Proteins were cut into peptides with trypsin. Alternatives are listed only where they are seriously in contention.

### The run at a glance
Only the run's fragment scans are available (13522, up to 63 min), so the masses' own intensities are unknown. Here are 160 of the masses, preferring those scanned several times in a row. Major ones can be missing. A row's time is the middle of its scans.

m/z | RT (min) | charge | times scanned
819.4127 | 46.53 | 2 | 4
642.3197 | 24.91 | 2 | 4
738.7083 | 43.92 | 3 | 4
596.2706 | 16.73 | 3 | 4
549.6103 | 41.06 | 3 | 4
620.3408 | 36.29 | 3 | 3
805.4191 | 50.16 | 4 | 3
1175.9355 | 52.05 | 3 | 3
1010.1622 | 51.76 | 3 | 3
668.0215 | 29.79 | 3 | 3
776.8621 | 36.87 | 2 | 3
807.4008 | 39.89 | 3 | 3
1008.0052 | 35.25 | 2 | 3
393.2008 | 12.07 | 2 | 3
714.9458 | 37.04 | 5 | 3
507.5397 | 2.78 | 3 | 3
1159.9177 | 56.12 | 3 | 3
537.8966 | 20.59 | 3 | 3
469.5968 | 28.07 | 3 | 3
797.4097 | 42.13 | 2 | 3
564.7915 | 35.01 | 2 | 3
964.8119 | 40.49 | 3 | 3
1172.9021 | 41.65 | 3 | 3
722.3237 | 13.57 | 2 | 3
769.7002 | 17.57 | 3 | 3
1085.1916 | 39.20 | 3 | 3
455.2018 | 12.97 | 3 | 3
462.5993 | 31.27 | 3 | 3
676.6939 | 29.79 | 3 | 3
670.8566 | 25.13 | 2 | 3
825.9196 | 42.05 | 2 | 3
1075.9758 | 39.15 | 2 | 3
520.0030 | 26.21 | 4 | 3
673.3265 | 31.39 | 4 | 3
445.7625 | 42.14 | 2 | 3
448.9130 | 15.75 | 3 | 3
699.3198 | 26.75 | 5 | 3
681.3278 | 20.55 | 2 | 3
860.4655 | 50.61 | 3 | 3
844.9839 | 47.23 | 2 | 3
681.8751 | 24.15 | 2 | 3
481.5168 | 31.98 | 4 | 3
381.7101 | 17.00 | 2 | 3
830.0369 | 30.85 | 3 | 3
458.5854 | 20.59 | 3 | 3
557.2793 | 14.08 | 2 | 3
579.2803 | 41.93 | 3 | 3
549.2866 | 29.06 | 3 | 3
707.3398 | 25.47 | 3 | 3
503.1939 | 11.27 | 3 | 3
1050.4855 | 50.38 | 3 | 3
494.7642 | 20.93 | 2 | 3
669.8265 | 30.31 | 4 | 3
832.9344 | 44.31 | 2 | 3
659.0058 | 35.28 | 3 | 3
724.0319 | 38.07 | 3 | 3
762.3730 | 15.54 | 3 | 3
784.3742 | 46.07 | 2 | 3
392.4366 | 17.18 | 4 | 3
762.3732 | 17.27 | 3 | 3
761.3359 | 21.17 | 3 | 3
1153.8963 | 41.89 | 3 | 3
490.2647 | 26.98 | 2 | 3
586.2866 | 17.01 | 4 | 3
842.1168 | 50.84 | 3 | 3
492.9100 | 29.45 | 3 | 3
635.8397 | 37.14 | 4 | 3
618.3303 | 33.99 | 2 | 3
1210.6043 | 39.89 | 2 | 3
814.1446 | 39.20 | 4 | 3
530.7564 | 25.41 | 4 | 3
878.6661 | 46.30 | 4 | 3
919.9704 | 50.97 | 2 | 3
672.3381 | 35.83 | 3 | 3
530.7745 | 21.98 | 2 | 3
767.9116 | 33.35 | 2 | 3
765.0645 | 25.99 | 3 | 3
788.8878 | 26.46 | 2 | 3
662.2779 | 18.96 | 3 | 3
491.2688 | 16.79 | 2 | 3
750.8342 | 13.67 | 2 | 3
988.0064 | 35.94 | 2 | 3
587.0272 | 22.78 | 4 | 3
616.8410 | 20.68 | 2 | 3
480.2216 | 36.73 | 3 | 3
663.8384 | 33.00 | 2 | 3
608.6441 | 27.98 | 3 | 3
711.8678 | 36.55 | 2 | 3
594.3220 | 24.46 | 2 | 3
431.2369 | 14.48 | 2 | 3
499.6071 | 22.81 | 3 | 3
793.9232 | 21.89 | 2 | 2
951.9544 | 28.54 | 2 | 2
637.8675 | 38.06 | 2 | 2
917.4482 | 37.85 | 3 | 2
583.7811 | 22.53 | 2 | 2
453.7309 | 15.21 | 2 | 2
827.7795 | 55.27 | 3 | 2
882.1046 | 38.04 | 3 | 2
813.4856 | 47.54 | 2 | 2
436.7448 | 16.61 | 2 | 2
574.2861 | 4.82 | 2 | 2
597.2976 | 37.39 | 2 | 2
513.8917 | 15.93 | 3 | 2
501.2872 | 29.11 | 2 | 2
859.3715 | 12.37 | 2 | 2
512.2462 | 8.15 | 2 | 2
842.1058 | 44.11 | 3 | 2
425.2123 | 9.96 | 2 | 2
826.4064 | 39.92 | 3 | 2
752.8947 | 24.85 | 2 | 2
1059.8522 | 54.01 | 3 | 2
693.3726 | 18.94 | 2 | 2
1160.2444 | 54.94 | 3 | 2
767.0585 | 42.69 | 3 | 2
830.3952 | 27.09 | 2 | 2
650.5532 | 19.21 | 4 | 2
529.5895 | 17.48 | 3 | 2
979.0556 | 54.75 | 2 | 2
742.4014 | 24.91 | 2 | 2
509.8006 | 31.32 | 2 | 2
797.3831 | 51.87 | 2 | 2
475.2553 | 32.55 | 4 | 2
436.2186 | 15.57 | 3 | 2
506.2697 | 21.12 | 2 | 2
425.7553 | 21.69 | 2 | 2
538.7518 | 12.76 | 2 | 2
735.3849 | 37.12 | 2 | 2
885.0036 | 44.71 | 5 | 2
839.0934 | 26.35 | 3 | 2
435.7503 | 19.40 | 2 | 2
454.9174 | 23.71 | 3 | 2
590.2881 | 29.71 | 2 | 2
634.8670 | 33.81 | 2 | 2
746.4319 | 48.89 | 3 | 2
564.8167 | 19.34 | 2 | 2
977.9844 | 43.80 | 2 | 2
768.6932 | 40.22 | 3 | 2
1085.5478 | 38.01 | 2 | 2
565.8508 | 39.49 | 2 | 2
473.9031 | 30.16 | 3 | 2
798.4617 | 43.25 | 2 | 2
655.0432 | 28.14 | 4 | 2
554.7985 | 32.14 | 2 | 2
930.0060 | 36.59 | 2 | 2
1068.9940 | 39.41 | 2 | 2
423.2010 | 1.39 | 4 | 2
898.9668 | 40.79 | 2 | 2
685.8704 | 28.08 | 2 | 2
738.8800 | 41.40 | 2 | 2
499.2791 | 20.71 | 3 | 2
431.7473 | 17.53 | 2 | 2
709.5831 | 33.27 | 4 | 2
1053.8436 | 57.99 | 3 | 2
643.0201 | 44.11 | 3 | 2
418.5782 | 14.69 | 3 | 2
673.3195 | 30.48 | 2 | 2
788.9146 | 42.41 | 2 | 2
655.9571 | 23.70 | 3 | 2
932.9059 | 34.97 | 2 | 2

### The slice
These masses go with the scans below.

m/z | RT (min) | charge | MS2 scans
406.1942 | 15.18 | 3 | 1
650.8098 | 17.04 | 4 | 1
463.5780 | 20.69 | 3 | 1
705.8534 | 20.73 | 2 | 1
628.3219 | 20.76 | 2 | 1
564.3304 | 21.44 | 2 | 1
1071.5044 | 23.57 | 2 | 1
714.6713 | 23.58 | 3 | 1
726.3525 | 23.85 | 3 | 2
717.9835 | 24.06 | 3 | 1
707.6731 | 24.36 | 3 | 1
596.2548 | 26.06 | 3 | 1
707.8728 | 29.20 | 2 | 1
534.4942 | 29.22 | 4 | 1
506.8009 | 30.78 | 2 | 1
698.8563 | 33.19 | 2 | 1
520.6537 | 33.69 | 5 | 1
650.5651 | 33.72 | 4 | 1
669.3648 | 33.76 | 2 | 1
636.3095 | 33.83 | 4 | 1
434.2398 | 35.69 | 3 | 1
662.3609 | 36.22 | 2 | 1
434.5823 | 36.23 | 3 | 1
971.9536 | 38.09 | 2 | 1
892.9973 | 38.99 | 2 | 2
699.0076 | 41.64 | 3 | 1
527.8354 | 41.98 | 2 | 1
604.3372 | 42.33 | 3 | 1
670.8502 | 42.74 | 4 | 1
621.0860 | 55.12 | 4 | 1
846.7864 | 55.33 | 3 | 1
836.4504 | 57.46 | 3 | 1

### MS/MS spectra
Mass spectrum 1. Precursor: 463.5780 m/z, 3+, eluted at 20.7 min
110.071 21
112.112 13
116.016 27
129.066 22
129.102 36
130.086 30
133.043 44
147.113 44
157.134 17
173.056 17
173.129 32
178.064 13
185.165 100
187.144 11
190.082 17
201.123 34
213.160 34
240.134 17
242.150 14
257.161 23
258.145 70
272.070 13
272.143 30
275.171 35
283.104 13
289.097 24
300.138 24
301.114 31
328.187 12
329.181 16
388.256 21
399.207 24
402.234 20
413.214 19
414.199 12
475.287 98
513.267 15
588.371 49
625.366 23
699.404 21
Top hit: LVDGQC[+57.0215]QISLQK
Est. probability: 0.99
Other candidates: -
What each peak is: 147.113 is y1; 275.171 is y2; 388.256 is y3; 475.287 is y4; 588.371 is y5; 213.160 is b2; 328.187 is b3; 513.267 is b5; 129.102 is y1-H2O; 130.086 is y1-NH3; 257.161 is y2-H2O; 258.145 is y2-NH3; 699.404 is y6-NH3; 185.165 is a2; 173.056 is DG internal; 173.129 is IS-CO internal; 201.123 is IS internal; 242.150 is QI internal; 289.097 is QC[+57.0215] internal; 301.114 is DGQ internal; 329.181 is QIS internal; 133.043 is immonium C(cam)

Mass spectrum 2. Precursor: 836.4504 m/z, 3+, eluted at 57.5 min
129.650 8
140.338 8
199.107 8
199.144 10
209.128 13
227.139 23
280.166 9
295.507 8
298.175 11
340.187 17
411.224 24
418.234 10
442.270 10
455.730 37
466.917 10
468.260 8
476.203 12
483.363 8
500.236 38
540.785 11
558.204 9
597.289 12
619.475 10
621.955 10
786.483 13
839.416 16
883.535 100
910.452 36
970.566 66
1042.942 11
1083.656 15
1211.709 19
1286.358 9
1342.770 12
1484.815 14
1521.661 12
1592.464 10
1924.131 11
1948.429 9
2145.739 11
Top hit: [+26.0157]-VTASDPLEALGSEGALSPGGLASLLR
Est. probability: 0.40
Other candidates: another sequence or form (0.60)
What each peak is: 786.483 is y8; 883.535 is y9; 442.270 is y9²⁺; 970.566 is y10; 1083.656 is y11; 1211.709 is y13; 1484.815 is y16; 227.139 is b2; 298.175 is b3; 500.236 is b5; 597.289 is b6; 839.416 is b8; 910.452 is b9; 209.128 is b2-H2O; 280.166 is b3-H2O; 199.144 is a2; 340.187 is PLE internal; 411.224 is PLEA internal

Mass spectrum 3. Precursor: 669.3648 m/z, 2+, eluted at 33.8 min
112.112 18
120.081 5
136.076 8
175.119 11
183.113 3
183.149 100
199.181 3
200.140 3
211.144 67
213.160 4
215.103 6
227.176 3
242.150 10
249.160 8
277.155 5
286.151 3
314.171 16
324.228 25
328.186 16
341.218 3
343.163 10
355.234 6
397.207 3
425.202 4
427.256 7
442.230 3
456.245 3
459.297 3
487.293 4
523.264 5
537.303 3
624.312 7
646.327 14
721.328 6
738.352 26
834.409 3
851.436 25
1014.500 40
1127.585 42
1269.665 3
Top hit: [+26.0157]-AILYLNTGYQR
Est. probability: 0.85
Other candidates: another sequence or form (0.15)
What each peak is: 175.119 is y1; 523.264 is y4; 624.312 is y5; 738.352 is y6; 851.436 is y7; 1014.500 is y8; 1127.585 is y9; 211.144 is b2; 324.228 is b3; 487.293 is b4; 286.151 is y2-NH3; 721.328 is y6-NH3; 834.409 is y7-NH3; 183.149 is a2; 459.297 is a4; 199.181 is IL-CO internal; 227.176 is IL internal; 249.160 is LY-CO internal; 277.155 is LY internal; 136.076 is immonium Y

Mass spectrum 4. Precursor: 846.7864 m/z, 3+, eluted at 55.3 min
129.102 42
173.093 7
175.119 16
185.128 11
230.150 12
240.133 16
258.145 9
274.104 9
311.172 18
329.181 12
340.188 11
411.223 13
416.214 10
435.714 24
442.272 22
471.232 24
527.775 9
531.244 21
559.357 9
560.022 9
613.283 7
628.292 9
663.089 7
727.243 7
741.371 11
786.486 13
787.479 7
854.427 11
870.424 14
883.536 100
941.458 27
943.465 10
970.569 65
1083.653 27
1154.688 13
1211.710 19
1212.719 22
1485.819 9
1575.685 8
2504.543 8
Top hit: [+57.0215]-VTASDPLEALGSEGALSPGGLASLLR
Est. probability: 0.75
Other candidates: another sequence or form (0.25)
What each peak is: 175.119 is y1; 559.357 is y5; 786.486 is y8; 883.536 is y9; 442.272 is y9²⁺; 970.569 is y10; 1083.653 is y11; 1154.688 is y12; 1211.710 is y13; 258.145 is b2; 329.181 is b3; 416.214 is b4; 531.244 is b5; 628.292 is b6; 870.424 is b8; 941.458 is b9; 240.133 is b2-H2O; 311.172 is b3-H2O; 129.102 is a1; 230.150 is a2; 173.093 is TA internal; 185.128 is AL internal; 274.104 is ASD internal; 340.188 is PLE internal; 411.223 is PLEA internal; 1212.719 is y13 M+1

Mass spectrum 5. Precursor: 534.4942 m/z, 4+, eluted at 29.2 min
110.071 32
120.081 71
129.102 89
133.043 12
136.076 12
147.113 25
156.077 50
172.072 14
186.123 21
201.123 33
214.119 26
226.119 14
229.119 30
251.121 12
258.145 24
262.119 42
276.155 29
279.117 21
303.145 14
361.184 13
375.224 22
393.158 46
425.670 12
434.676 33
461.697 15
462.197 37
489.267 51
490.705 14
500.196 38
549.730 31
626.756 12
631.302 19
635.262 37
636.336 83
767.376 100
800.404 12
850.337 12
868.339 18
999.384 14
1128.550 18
Top hit: DDKHEQDMVNGVMFNVEK
Est. probability: 0.99
Other candidates: -
What each peak is: 147.113 is y1; 276.155 is y2; 375.224 is y3; 489.267 is y4; 636.336 is y5; 767.376 is y6; 868.339 is b7; 434.676 is b7²⁺; 999.384 is b8; 500.196 is b8²⁺; 549.730 is b9²⁺; 635.262 is b11²⁺; 129.102 is y1-H2O; 258.145 is y2-H2O; 850.337 is b7-H2O; 425.670 is b7-H2O²⁺; 172.072 is NG internal; 186.123 is VN-CO internal; 201.123 is VE-CO internal; 214.119 is VN internal; 229.119 is VE internal; 251.121 is MF-CO internal; 262.119 is FN internal; 279.117 is MF internal; 361.184 is FNV internal; 393.158 is MFN internal; 110.071 is immonium H; 120.081 is immonium F

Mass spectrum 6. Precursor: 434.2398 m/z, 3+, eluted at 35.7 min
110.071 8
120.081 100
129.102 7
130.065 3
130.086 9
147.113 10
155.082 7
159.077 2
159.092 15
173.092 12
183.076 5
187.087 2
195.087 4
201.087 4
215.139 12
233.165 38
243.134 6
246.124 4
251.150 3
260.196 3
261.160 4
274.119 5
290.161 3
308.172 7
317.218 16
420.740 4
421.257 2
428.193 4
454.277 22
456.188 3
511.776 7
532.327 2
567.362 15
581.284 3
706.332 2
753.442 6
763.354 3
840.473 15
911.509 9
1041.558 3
Top hit: FLEASWLHGLK
Est. probability: 0.99
Other candidates: -
What each peak is: 147.113 is y1; 260.196 is y2; 317.218 is y3; 454.277 is y4; 567.362 is y5; 753.442 is y6; 840.473 is y7; 420.740 is y7²⁺; 911.509 is y8; 261.160 is b2; 129.102 is y1-H2O; 130.086 is y1-NH3; 511.776 is y9-H2O²⁺; 233.165 is a2; 159.077 is AS internal; 173.092 is EA-CO internal; 183.076 is EA-H2O internal; 195.087 is HG internal; 201.087 is EA internal; 215.139 is LE-CO internal; 243.134 is LE internal; 246.124 is SW-CO internal; 251.150 is LH internal; 274.119 is SW internal; 308.172 is LHG internal; 421.257 is LHGL internal; 110.071 is immonium H; 120.081 is immonium F; 159.092 is immonium W

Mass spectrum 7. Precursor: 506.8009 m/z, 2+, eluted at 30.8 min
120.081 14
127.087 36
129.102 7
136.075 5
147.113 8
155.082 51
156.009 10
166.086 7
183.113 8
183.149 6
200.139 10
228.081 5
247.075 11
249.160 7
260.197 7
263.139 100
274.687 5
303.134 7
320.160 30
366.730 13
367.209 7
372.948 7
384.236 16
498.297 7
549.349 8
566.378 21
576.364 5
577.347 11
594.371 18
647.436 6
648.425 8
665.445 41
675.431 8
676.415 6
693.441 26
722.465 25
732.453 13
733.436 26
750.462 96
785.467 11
Top hit: QVRPIVGPF
Est. probability: 0.99
Other candidates: -
What each peak is: 166.086 is y1; 263.139 is y2; 320.160 is y3; 785.467 is y7; 384.236 is b3; 594.371 is b5; 693.441 is b6; 750.462 is b7; 367.209 is b3-NH3; 576.364 is b5-H2O; 577.347 is b5-NH3; 675.431 is b6-H2O; 676.415 is b6-NH3; 732.453 is b7-H2O; 733.436 is b7-NH3; 366.730 is b7-H2O²⁺; 200.139 is a2; 566.378 is a5; 665.445 is a6; 722.465 is a7; 127.087 is GP-CO internal; 155.082 is GP internal; 120.081 is immonium F

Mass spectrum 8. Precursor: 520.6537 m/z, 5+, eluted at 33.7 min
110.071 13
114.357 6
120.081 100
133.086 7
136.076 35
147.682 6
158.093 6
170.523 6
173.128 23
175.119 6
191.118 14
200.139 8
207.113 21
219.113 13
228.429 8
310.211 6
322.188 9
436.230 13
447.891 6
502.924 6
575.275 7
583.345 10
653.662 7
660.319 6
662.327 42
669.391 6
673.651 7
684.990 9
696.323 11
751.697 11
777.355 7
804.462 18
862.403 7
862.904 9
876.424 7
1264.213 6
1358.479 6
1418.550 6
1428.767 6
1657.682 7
Top hit: GAFASLSELHC[+57.0215]DKLH[+57.0215]VDPENFR
Est. probability: 0.15
Other candidates: GAFASLSELH[+57.0215]C[+57.0215]DKLHVDPENFR (0.10); GAFASLSELHC[+57.0215]D[+57.0215]KLHVDPENFR (0.05); GAFASLSELHC[+57.0215]DK[+57.0215]LHVDPENFR (0.05); another sequence or form (0.65)
What each peak is, assuming the first: 175.119 is y1; 322.188 is y2; 436.230 is y3; 662.327 is y5; 777.355 is y6; 876.424 is y7; 684.990 is y16³⁺; 751.697 is y18³⁺; 575.275 is b15³⁺; 158.093 is y1-NH3; 191.118 is AF-CO internal; 219.113 is AF internal; 110.071 is immonium H; 120.081 is immonium F

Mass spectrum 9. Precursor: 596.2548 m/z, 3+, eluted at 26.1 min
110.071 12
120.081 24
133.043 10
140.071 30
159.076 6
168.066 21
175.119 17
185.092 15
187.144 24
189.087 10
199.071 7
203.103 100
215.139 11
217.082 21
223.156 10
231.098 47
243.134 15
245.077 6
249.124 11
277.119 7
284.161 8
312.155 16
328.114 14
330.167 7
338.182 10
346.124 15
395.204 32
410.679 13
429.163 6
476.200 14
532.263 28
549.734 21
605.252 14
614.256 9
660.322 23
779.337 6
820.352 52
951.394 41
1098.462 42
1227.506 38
Top hit: TEDTIEFMC[+57.0215]QHGYR
Est. probability: 0.99
Other candidates: -
What each peak is: 175.119 is y1; 338.182 is y2; 395.204 is y3; 532.263 is y4; 660.322 is y5; 820.352 is y6; 410.679 is y6²⁺; 951.394 is y7; 476.200 is y7²⁺; 1098.462 is y8; 549.734 is y8²⁺; 1227.506 is y9; 614.256 is y9²⁺; 231.098 is b2; 346.124 is b3; 605.252 is y9-H2O²⁺; 328.114 is b3-H2O; 429.163 is b4-H2O; 203.103 is a2; 187.144 is TI-CO internal; 189.087 is DT-CO internal; 199.071 is DT-H2O internal; 215.139 is TI internal; 217.082 is DT internal; 243.134 is IE internal; 245.077 is ED internal; 249.124 is EF-CO internal; 277.119 is EF internal; 312.155 is DTI-H2O internal; 330.167 is DTI internal; 110.071 is immonium H; 120.081 is immonium F; 133.043 is immonium C(cam)

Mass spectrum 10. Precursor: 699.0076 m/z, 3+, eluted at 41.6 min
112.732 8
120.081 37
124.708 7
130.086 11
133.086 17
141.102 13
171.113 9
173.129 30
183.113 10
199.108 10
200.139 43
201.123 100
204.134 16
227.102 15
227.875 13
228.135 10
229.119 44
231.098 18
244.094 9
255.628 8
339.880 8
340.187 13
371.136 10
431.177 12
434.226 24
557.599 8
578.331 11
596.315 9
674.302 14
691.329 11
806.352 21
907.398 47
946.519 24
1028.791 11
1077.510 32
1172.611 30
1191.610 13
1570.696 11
Top hit: DLVTEEAFLGITDQETEGK
Est. probability: 0.90
Other candidates: -
What each peak is: 204.134 is y2; 434.226 is y4; 691.329 is y6; 806.352 is y7; 907.398 is y8; 1077.510 is y10; 229.119 is b2; 130.086 is y1-NH3; 674.302 is y6-NH3; 201.123 is a2; 171.113 is LG internal; 231.098 is TE internal; 244.094 is DQ internal; 431.177 is TEEA internal; 120.081 is immonium F

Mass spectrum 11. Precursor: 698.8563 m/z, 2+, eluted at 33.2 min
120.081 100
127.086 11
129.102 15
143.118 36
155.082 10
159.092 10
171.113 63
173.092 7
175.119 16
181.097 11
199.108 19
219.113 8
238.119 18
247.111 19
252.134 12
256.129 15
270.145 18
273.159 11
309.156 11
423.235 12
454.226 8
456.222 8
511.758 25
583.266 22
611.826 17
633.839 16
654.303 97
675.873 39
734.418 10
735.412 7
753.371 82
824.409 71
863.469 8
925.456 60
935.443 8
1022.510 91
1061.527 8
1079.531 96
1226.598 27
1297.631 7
Top hit: VAFGPTAVAC[+57.0215]TFR
Est. probability: 0.99
Other candidates: -
What each peak is: 175.119 is y1; 423.235 is y3; 583.266 is y4; 654.303 is y5; 753.371 is y6; 824.409 is y7; 925.456 is y8; 1022.510 is y9; 511.758 is y9²⁺; 1079.531 is y10; 1226.598 is y11; 1297.631 is y12; 171.113 is b2; 454.226 is y8-H2O²⁺; 1061.527 is y10-H2O; 143.118 is a2; 127.086 is GP-CO internal; 155.082 is GP internal; 173.092 is TA internal; 181.097 is PT-H2O internal; 199.108 is PT internal; 219.113 is AF internal; 238.119 is GPT-H2O internal; 252.134 is PTA-H2O internal; 256.129 is GPT internal; 270.145 is PTA internal; 120.081 is immonium F

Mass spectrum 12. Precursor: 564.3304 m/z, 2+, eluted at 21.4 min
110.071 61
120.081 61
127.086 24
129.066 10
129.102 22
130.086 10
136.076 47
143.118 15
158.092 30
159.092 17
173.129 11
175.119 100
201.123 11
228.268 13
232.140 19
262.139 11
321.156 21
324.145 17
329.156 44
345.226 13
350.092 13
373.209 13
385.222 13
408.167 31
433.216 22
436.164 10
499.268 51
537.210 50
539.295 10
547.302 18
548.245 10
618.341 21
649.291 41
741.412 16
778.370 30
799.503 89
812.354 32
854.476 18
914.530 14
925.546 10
Top hit: [+57.0215]-RDPLTITVR
Est. probability: 0.80
Other candidates: another sequence or form (0.20)
What each peak is: 175.119 is y1; 799.503 is y7; 914.530 is y8; 329.156 is b2; 539.295 is b4; 854.476 is b7; 158.092 is y1-NH3

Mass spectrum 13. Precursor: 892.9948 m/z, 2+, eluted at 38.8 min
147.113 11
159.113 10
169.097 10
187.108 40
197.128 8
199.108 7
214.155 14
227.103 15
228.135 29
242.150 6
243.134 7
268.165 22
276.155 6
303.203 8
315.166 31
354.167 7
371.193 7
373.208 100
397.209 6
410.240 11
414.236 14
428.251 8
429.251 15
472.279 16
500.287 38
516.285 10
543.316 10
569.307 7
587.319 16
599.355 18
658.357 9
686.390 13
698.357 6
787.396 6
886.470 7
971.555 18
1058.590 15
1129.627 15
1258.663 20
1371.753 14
Top hit: VSVQLEASPAFLAVPEK
Est. probability: 0.99
Other candidates: -
What each peak is: 147.113 is y1; 276.155 is y2; 373.208 is y3; 472.279 is y4; 543.316 is y5; 971.555 is y9; 1058.590 is y10; 1129.627 is y11; 1258.663 is y12; 1371.753 is y13; 187.108 is b2; 414.236 is b4; 169.097 is b2-H2O; 268.165 is b3-H2O; 397.209 is b4-NH3; 159.113 is a2; 197.128 is VP internal; 199.108 is PE-CO internal; 214.155 is QL-CO internal; 227.103 is PE internal; 228.135 is VQ internal; 242.150 is QL internal; 243.134 is LE internal; 315.166 is SVQ internal; 371.193 is QLE internal; 428.251 is SVQL internal; 429.251 is PAFL internal; 500.287 is PAFLA internal; 599.355 is PAFLAV internal

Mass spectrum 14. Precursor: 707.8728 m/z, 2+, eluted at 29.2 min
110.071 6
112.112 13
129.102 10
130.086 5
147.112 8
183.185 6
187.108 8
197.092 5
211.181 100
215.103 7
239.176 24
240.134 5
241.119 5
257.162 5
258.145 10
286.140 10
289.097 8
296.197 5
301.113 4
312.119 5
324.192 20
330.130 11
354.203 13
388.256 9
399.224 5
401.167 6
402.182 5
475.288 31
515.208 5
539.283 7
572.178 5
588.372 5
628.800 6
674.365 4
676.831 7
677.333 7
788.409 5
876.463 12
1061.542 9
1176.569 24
Compared with scan 1, this peptide measures about 26.02 Da heavier. The peaks in common include scan 1's y1, y3, y4 and y5. Shifted by that mass: scan 1's b2 to 239.176, b3 to 354.203, b5 to 539.283.
Top hit: [+26.0157]-LVDGQC[+57.0215]QISLQK
Est. probability: 0.85
Other candidates: another sequence or form (0.15)
What each peak is: 147.112 is y1; 388.256 is y3; 475.288 is y4; 588.372 is y5; 876.463 is y7; 1061.542 is y9; 1176.569 is y10; 239.176 is b2; 354.203 is b3; 539.283 is b5; 129.102 is y1-H2O; 130.086 is y1-NH3; 257.162 is y2-H2O; 258.145 is y2-NH3; 112.112 is a1; 211.181 is a2; 187.108 is VD-CO internal; 215.103 is VD internal; 289.097 is QC[+57.0215] internal; 301.113 is DGQ internal; 402.182 is C[+57.0215]QI internal

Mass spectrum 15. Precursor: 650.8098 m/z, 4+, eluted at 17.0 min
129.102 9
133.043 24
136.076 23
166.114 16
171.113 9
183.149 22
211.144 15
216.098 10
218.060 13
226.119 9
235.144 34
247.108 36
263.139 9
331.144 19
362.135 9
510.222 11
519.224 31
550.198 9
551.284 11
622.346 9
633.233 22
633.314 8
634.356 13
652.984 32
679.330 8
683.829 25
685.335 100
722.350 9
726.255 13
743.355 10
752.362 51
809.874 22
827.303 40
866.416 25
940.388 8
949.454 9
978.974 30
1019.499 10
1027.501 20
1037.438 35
Top hit: IGC[+57.0215]SQPPQIDHGTISSSSSAEERR selected as M+1
Est. probability: 0.90
Other candidates: -
What each peak is: 166.114 is y2²⁺; 683.829 is y13²⁺; 752.362 is y14²⁺; 809.874 is y15²⁺; 866.416 is y16²⁺; 978.974 is y18²⁺; 652.984 is y18³⁺; 1027.501 is y19²⁺; 685.335 is y19³⁺; 171.113 is b2; 331.144 is b3; 743.355 is y14-H2O²⁺; 216.098 is SQ internal; 218.060 is GC[+57.0215] internal; 226.119 is QP internal; 551.284 is PPQID internal; 133.043 is immonium C(cam)

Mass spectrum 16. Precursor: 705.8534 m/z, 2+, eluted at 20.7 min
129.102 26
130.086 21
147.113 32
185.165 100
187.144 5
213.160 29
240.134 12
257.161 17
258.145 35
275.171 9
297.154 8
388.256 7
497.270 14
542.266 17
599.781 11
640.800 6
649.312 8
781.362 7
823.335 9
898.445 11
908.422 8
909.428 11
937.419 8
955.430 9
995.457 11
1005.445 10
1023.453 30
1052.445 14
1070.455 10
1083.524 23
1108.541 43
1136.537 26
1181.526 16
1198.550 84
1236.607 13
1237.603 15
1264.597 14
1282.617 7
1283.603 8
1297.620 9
Top hit: none found

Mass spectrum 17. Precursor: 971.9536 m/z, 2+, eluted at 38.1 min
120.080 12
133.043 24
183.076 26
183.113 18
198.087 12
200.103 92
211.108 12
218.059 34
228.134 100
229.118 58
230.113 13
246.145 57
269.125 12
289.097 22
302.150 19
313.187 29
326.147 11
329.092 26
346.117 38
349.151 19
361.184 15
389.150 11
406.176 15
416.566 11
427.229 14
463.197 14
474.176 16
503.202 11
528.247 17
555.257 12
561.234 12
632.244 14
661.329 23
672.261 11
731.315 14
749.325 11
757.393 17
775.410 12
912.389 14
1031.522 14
Top hit: AQLNSFLQEYGTQGC[+57.0215]QV
Est. probability: 0.99
Other candidates: -
What each peak is: 246.145 is y2; 406.176 is y3; 463.197 is y4; 749.325 is y7; 912.389 is y8; 200.103 is b2; 313.187 is b3; 427.229 is b4; 661.329 is b6; 1031.522 is b9; 228.134 is y2-H2O; 229.118 is y2-NH3; 389.150 is y3-NH3; 731.315 is y7-H2O; 183.076 is b2-NH3; 757.393 is b7-NH3; 218.059 is GC[+57.0215] internal; 230.113 is TQ internal; 289.097 is C[+57.0215]Q internal; 346.117 is QGC[+57.0215] internal; 349.151 is NSF internal; 474.176 is QGC[+57.0215]Q internal; 120.080 is immonium F; 133.043 is immonium C(cam)

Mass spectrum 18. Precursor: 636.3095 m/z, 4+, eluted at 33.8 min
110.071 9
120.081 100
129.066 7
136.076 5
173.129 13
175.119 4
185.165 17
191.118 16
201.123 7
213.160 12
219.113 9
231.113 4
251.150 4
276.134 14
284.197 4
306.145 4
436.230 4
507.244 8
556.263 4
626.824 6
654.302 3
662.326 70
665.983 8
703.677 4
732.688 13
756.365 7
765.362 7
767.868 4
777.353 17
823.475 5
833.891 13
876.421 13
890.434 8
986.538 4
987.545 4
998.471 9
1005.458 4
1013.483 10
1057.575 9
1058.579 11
Top hit: GAFASLSELHC[+57.0215]DKLHVDPENFR
Est. probability: 0.99
Other candidates: -
What each peak is: 175.119 is y1; 436.230 is y3; 662.326 is y5; 777.353 is y6; 876.421 is y7; 1013.483 is y8; 507.244 is y8²⁺; 890.434 is y14²⁺; 998.471 is y16²⁺; 665.983 is y16³⁺; 703.677 is y17³⁺; 732.688 is y18³⁺; 756.365 is y19³⁺; 129.066 is b2; 276.134 is b3; 173.129 is SL-CO internal; 191.118 is AF-CO internal; 201.123 is SL internal; 219.113 is AF internal; 251.150 is LH internal; 306.145 is FAS internal; 110.071 is immonium H; 120.081 is immonium F

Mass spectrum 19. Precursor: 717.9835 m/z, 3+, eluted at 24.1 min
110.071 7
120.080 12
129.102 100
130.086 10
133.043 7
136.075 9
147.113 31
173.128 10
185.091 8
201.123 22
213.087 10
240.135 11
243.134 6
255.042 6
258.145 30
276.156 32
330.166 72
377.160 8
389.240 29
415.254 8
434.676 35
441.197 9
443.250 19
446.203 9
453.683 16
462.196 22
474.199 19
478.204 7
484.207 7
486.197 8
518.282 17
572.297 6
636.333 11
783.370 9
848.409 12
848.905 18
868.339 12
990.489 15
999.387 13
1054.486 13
Against scan 5, the neutral mass is about 16.98 Da heavier. Recurring here: scan 5's b7, b7²⁺, b8, y1, y2 and y5.
Top hit: DDKHEQDMVN[+0.9840]GVM[+15.9949]FNVEK
Est. probability: 0.90
Other candidates: -
What each peak is: 147.113 is y1; 276.156 is y2; 636.333 is y5; 783.370 is y6; 1054.486 is y9; 377.160 is b6²⁺; 868.339 is b7; 434.676 is b7²⁺; 999.387 is b8; 129.102 is y1-H2O; 130.086 is y1-NH3; 258.145 is y2-H2O; 990.489 is y9-CH4SO; 478.204 is b4-H2O; 474.199 is QDMV internal; 110.071 is immonium H; 120.080 is immonium F

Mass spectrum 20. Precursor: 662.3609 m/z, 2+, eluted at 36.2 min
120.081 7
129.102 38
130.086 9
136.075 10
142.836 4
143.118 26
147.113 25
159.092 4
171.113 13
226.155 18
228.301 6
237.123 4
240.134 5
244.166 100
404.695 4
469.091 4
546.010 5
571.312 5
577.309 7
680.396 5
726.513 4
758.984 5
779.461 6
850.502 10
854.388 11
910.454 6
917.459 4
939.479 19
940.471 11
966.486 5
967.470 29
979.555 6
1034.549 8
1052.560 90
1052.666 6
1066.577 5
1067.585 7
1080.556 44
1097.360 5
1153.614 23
Top hit: no peptide assigned

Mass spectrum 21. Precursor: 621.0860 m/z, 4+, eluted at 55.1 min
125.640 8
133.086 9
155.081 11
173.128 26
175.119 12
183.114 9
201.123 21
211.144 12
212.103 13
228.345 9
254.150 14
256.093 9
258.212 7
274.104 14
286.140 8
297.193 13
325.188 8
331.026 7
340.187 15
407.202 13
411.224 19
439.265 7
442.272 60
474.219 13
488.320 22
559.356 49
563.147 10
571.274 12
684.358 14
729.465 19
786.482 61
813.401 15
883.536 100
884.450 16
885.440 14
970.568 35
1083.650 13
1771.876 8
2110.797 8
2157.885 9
Top hit: VTASDPLEALGSEGALSPGGLASLLR
Est. probability: 0.99
Other candidates: -
What each peak is: 175.119 is y1; 488.320 is y4; 559.356 is y5; 729.465 is y7; 786.482 is y8; 883.536 is y9; 442.272 is y9²⁺; 970.568 is y10; 1083.650 is y11; 201.123 is b2; 474.219 is b5; 571.274 is b6; 684.358 is b7; 813.401 is b8; 183.114 is b2-H2O; 254.150 is b3-H2O; 173.128 is a2; 155.081 is PG internal; 211.144 is PL internal; 212.103 is PGG internal; 256.093 is ASD-H2O internal; 274.104 is ASD internal; 325.188 is PGGL internal; 340.187 is PLE internal; 411.224 is PLEA internal

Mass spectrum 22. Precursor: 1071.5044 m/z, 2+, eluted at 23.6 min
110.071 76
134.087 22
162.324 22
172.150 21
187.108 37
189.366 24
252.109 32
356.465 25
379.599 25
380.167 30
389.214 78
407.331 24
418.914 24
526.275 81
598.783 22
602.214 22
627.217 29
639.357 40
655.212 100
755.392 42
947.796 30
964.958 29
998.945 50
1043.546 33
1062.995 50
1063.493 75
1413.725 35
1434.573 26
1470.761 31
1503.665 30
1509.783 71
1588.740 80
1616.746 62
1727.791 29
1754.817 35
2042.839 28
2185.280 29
Top hit: DVSC[+57.0215]GNPPQVENAIIHNQK, carrying a sodium ion in place of a proton (+21.982 Da) at an undetermined site
Est. probability: 0.40
Other candidates: another sequence or form (0.60)
What each peak is: 389.214 is y3; 526.275 is y4; 639.357 is y5; 655.212 is b6; 1503.665 is b14; 1616.746 is b15; 1470.761 is y13-NH3; 627.217 is a6; 1588.740 is a15; 1062.995 is prec-NH3²⁺; 380.167 is HNQ internal; 110.071 is immonium H; 1063.493 is prec-NH3²⁺ M+1

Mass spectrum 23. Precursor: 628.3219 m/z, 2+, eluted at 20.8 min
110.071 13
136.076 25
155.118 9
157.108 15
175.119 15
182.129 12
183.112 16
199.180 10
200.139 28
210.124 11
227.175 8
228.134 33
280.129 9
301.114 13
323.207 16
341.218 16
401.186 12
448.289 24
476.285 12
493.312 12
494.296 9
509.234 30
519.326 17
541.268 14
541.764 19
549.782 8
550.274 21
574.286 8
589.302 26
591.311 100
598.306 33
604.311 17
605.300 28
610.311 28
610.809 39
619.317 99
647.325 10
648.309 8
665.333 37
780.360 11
Top hit: no confident match

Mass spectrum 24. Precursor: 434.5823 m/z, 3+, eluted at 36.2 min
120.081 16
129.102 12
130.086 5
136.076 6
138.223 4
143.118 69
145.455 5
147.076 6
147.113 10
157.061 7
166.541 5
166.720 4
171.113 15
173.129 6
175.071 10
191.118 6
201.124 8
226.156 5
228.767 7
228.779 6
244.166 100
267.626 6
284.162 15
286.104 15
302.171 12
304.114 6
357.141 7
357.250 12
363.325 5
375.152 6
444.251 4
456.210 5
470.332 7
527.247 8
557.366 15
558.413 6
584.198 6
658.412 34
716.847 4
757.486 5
Top hit: GLSSEAVTSLLPK
Est. probability: 0.99
Other candidates: -
What each peak is: 147.113 is y1; 244.166 is y2; 357.250 is y3; 470.332 is y4; 557.366 is y5; 658.412 is y6; 757.486 is y7; 171.113 is b2; 129.102 is y1-H2O; 130.086 is y1-NH3; 226.156 is y2-H2O; 456.210 is b5-H2O; 527.247 is b6-H2O; 143.118 is a2; 147.076 is SS-CO internal; 157.061 is SS-H2O internal; 173.129 is LS-CO internal; 175.071 is SS internal; 201.124 is LS internal; 284.162 is TSL-H2O internal; 286.104 is SSE-H2O internal; 302.171 is TSL internal; 304.114 is SSE internal; 375.152 is SSEA internal

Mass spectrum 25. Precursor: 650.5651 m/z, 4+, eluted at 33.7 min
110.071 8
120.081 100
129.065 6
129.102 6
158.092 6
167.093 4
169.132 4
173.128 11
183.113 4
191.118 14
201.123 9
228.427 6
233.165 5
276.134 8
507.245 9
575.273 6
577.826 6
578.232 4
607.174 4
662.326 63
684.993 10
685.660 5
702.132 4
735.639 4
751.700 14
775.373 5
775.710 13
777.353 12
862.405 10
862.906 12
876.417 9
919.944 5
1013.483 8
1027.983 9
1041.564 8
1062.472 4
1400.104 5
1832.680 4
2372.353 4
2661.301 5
Top hit: GAFASLSELH[+57.0215]C[+57.0215]DKLHVDPENFR
Est. probability: 0.20
Other candidates: GAFASLSELHC[+57.0215]D[+57.0215]KLHVDPENFR (0.10); GAFASLSELHC[+57.0215]DK[+57.0215]LHVDPENFR (0.10); another sequence or form (0.60)
What each peak is, assuming the first: 662.326 is y5; 777.353 is y6; 876.417 is y7; 1013.483 is y8; 507.245 is y8²⁺; 684.993 is y16³⁺; 751.700 is y18³⁺; 775.373 is y19³⁺; 129.065 is b2; 276.134 is b3; 862.405 is b15²⁺; 575.273 is b15³⁺; 158.092 is y1-NH3; 173.128 is SL-CO internal; 183.113 is SL-H2O internal; 201.123 is SL internal; 110.071 is immonium H; 120.081 is immonium F; 775.710 is y19³⁺ M+1; 862.906 is b15²⁺ M+1

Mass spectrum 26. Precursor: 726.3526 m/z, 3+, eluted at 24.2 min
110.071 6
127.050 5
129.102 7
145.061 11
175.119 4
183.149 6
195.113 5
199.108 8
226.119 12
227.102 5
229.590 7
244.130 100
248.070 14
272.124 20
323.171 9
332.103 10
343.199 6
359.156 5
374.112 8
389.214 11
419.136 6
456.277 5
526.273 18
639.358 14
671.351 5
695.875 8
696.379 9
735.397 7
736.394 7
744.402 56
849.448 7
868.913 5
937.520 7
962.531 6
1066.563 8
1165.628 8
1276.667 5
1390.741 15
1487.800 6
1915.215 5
Top hit: [+57.0215]-DVSC[+57.0215]GNPPQVENAIIHNQK
Est. probability: 0.50
Other candidates: D[+57.0215]VSC[+57.0215]GNPPQVENAIIHNQK (0.20); another sequence or form (0.30)
What each peak is, assuming the first: 389.214 is y3; 195.113 is y3²⁺; 526.273 is y4; 639.358 is y5; 937.520 is y8; 1066.563 is y9; 1165.628 is y10; 1390.741 is y12; 695.875 is y12²⁺; 1487.800 is y13; 744.402 is y13²⁺; 272.124 is b2; 359.156 is b3; 129.102 is y1-H2O; 1276.667 is y11-NH3; 735.397 is y13-H2O²⁺; 145.061 is a1; 244.130 is a2; 226.119 is PQ internal; 248.070 is SC[+57.0215] internal; 323.171 is PPQ internal; 332.103 is C[+57.0215]GN internal; 419.136 is SC[+57.0215]GN internal; 110.071 is immonium H; 696.379 is y12²⁺ M+1

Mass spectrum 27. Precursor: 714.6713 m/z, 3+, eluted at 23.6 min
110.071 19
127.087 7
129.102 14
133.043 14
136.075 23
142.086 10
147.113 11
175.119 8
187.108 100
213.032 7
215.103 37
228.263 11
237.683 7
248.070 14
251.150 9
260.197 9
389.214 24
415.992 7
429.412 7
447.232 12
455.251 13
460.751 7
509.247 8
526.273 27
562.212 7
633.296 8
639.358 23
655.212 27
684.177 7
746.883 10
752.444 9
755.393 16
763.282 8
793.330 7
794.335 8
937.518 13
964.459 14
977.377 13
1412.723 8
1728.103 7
Top hit: DVSC[+57.0215]GNPPQVENAIIHNQK, carrying a sodium ion in place of a proton (+21.982 Da) at an undetermined site
Est. probability: 0.90
Other candidates: -
What each peak is: 147.113 is y1; 389.214 is y3; 526.273 is y4; 639.358 is y5; 752.444 is y6; 937.518 is y8; 1412.723 is y12; 755.393 is y13²⁺; 964.459 is y17²⁺; 215.103 is b2; 129.102 is y1-H2O; 509.247 is y4-NH3; 460.751 is y8-NH3²⁺; 746.883 is y13-NH3²⁺; 187.108 is a2; 248.070 is SC[+57.0215] internal; 251.150 is IH internal; 110.071 is immonium H; 133.043 is immonium C(cam)

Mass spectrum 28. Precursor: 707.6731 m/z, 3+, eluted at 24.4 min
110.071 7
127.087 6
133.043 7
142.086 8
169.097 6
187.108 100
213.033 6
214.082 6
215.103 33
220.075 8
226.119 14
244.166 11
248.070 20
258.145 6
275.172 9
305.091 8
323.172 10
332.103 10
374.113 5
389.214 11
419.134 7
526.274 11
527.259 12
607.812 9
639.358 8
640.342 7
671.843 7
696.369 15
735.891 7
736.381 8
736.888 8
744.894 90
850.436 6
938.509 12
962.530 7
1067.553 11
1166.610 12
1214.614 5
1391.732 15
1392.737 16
Relative to scan 27, the neutral mass is about 20.99 Da lighter. Shared peaks include that scan's b2, y3, y4 and y5. Shifted by that mass, divided by the ion's charge: that scan's y12 to 1391.732, y13²⁺ to 744.894.
Top hit: DVSC[+57.0215]GNPPQVEN[+0.9840]AIIHNQK
Est. probability: 0.85
Other candidates: DVSC[+57.0215]GNPPQVENAIIHN[+0.9840]QK (0.05)
What each peak is, assuming the first: 275.172 is y2; 389.214 is y3; 526.274 is y4; 639.358 is y5; 938.509 is y8; 1067.553 is y9; 1166.610 is y10; 1391.732 is y12; 696.369 is y12²⁺; 744.894 is y13²⁺; 215.103 is b2; 258.145 is y2-NH3; 735.891 is y13-H2O²⁺; 736.381 is y13-NH3²⁺; 187.108 is a2; 220.075 is SC[+57.0215]-CO internal; 226.119 is PQ internal; 248.070 is SC[+57.0215] internal; 305.091 is SC[+57.0215]G internal; 323.172 is PPQ internal; 332.103 is C[+57.0215]GN internal; 419.134 is SC[+57.0215]GN internal; 110.071 is immonium H; 133.043 is immonium C(cam); 736.888 is y13-NH3²⁺ M+1; 1392.737 is y12 M+1

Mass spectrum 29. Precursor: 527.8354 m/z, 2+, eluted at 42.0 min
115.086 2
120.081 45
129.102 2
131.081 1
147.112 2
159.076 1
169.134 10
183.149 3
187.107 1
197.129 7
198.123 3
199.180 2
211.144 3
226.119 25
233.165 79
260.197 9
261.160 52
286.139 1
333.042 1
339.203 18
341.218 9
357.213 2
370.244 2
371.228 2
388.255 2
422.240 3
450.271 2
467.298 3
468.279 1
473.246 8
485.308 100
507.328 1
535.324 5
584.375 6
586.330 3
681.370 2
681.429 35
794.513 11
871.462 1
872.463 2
Top hit: FLLPVPQLK
Est. probability: 0.99
Other candidates: -
What each peak is: 147.112 is y1; 260.197 is y2; 388.255 is y3; 485.308 is y4; 584.375 is y5; 681.429 is y6; 341.218 is y6²⁺; 794.513 is y7; 261.160 is b2; 129.102 is y1-H2O; 370.244 is y3-H2O; 371.228 is y3-NH3; 467.298 is y4-H2O; 468.279 is y4-NH3; 233.165 is a2; 169.134 is PV-CO internal; 183.149 is LP-CO internal; 197.129 is PV internal; 198.123 is PQ-CO internal; 211.144 is LP internal; 226.119 is PQ internal; 339.203 is PQL internal; 422.240 is PVPQ internal; 535.324 is PVPQL internal; 120.081 is immonium F

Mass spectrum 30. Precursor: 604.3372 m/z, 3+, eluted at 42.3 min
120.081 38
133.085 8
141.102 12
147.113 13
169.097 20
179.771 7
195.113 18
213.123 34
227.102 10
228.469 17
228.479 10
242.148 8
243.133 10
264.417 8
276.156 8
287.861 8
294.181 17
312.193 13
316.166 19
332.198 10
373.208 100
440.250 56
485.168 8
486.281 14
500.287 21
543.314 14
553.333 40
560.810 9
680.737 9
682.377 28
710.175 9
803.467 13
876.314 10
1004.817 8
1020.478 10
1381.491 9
Against scan 13, the neutral mass is about 26.01 Da heavier. The peaks in common include that scan's y1, y2, y3 and y5. Moved by the same mass: that scan's b2 to 213.123, b4 to 440.250.
Top hit: [+26.0157]-VSVQLEASPAFLAVPEK
Est. probability: 0.90
Other candidates: -
What each peak is: 147.113 is y1; 276.156 is y2; 373.208 is y3; 543.314 is y5; 803.467 is y7; 486.281 is y9²⁺; 213.123 is b2; 312.193 is b3; 440.250 is b4; 553.333 is b5; 682.377 is b6; 195.113 is b2-H2O; 294.181 is b3-H2O; 141.102 is PA-CO internal; 169.097 is PA internal; 227.102 is PE internal; 242.148 is QL internal; 243.133 is LE internal; 316.166 is PAF internal; 332.198 is AFL internal; 500.287 is PAFLA internal; 120.081 is immonium F

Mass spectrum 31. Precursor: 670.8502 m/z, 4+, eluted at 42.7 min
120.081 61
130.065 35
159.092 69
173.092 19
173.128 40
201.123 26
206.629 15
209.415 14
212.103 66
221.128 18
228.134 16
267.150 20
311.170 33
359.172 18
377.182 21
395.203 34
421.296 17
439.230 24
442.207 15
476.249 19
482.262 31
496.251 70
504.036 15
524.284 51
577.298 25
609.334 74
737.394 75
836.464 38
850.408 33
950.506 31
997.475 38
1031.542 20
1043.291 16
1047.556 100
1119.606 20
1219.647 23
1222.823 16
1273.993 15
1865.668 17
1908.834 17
Top hit: FTQVTPTSLTAQWTAPNVQLTGYR
Est. probability: 0.90
Other candidates: -
What each peak is: 395.203 is y3; 496.251 is y4; 609.334 is y5; 737.394 is y6; 836.464 is y7; 950.506 is y8; 1047.556 is y9; 524.284 is y9²⁺; 1219.647 is y11; 377.182 is b3; 476.249 is b4; 577.298 is b5; 359.172 is b3-H2O; 221.128 is a2; 173.092 is TA internal; 173.128 is VT-CO internal; 201.123 is VT internal; 212.103 is PN internal; 228.134 is QV internal; 311.170 is PNV internal; 439.230 is PNVQ internal; 120.081 is immonium F; 159.092 is immonium W

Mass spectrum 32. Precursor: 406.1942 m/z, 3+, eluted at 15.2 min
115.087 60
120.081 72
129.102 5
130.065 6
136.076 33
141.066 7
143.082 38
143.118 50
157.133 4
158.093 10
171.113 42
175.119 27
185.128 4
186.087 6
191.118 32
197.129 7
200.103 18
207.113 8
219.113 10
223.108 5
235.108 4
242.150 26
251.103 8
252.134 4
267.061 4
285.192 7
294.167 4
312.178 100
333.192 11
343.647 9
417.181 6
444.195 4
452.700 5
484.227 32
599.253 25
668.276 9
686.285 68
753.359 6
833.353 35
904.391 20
Top hit: AAGLAFSDGDHR
Est. probability: 0.99
Other candidates: -
What each peak is: 175.119 is y1; 312.178 is y2; 484.227 is y4; 599.253 is y5; 686.285 is y6; 343.647 is y6²⁺; 833.353 is y7; 417.181 is y7²⁺; 904.391 is y8; 452.700 is y8²⁺; 143.082 is b2; 200.103 is b3; 158.093 is y1-NH3; 294.167 is y2-H2O; 668.276 is y6-H2O; 115.087 is a2; 143.118 is GL-CO internal; 157.133 is LA-CO internal; 171.113 is GL internal; 185.128 is LA internal; 191.118 is AF-CO internal; 207.113 is FS-CO internal; 219.113 is AF internal; 235.108 is FS internal; 242.150 is AGL internal; 120.081 is immonium F

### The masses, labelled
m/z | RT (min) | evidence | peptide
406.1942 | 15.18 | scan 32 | AAGLAFSDGDHR
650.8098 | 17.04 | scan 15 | IGC[+57.0215]SQPPQIDHGTISSSSSAEERR selected as M+1
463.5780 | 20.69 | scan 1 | LVDGQC[+57.0215]QISLQK
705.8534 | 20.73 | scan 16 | unassigned
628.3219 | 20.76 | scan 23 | unassigned
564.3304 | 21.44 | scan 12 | [+57.0215]-RDPLTITVR (uncertain)
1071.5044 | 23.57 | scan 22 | DVSC[+57.0215]GNPPQVENAIIHNQK with a sodium ion in place of a proton (+21.982 Da); the site is not settled (only a guess)
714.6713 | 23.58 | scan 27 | DVSC[+57.0215]GNPPQVENAIIHNQK + a sodium ion in place of a proton (+21.982 Da) (site open)
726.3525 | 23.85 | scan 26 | [+57.0215]-DVSC[+57.0215]GNPPQVENAIIHNQK (uncertain)
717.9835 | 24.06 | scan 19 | DDKHEQDMVN[+0.9840]GVM[+15.9949]FNVEK
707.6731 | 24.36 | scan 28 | DVSC[+57.0215]GNPPQVEN[+0.9840]AIIHNQK (site uncertain)
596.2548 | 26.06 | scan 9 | TEDTIEFMC[+57.0215]QHGYR
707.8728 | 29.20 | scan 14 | [+26.0157]-LVDGQC[+57.0215]QISLQK
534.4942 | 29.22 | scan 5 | DDKHEQDMVNGVMFNVEK
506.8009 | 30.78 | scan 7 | QVRPIVGPF
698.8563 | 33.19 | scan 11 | VAFGPTAVAC[+57.0215]TFR
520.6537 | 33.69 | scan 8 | GAFASLSELHC[+57.0215]DKLH[+57.0215]VDPENFR (only a guess)
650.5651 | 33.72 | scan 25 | GAFASLSELH[+57.0215]C[+57.0215]DKLHVDPENFR (only a guess)
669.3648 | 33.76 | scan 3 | [+26.0157]-AILYLNTGYQR
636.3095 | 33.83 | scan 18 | GAFASLSELHC[+57.0215]DKLHVDPENFR
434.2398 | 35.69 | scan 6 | FLEASWLHGLK
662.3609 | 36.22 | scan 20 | unassigned
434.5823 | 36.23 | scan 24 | GLSSEAVTSLLPK
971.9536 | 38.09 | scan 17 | AQLNSFLQEYGTQGC[+57.0215]QV
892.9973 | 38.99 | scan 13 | VSVQLEASPAFLAVPEK
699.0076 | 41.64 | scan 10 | DLVTEEAFLGITDQETEGK
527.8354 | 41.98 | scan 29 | FLLPVPQLK
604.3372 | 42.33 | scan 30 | [+26.0157]-VSVQLEASPAFLAVPEK
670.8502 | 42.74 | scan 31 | FTQVTPTSLTAQWTAPNVQLTGYR
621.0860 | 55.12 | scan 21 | VTASDPLEALGSEGALSPGGLASLLR
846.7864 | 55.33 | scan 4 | [+57.0215]-VTASDPLEALGSEGALSPGGLASLLR (uncertain)
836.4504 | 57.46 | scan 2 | [+26.0157]-VTASDPLEALGSEGALSPGGLASLLR (only a guess)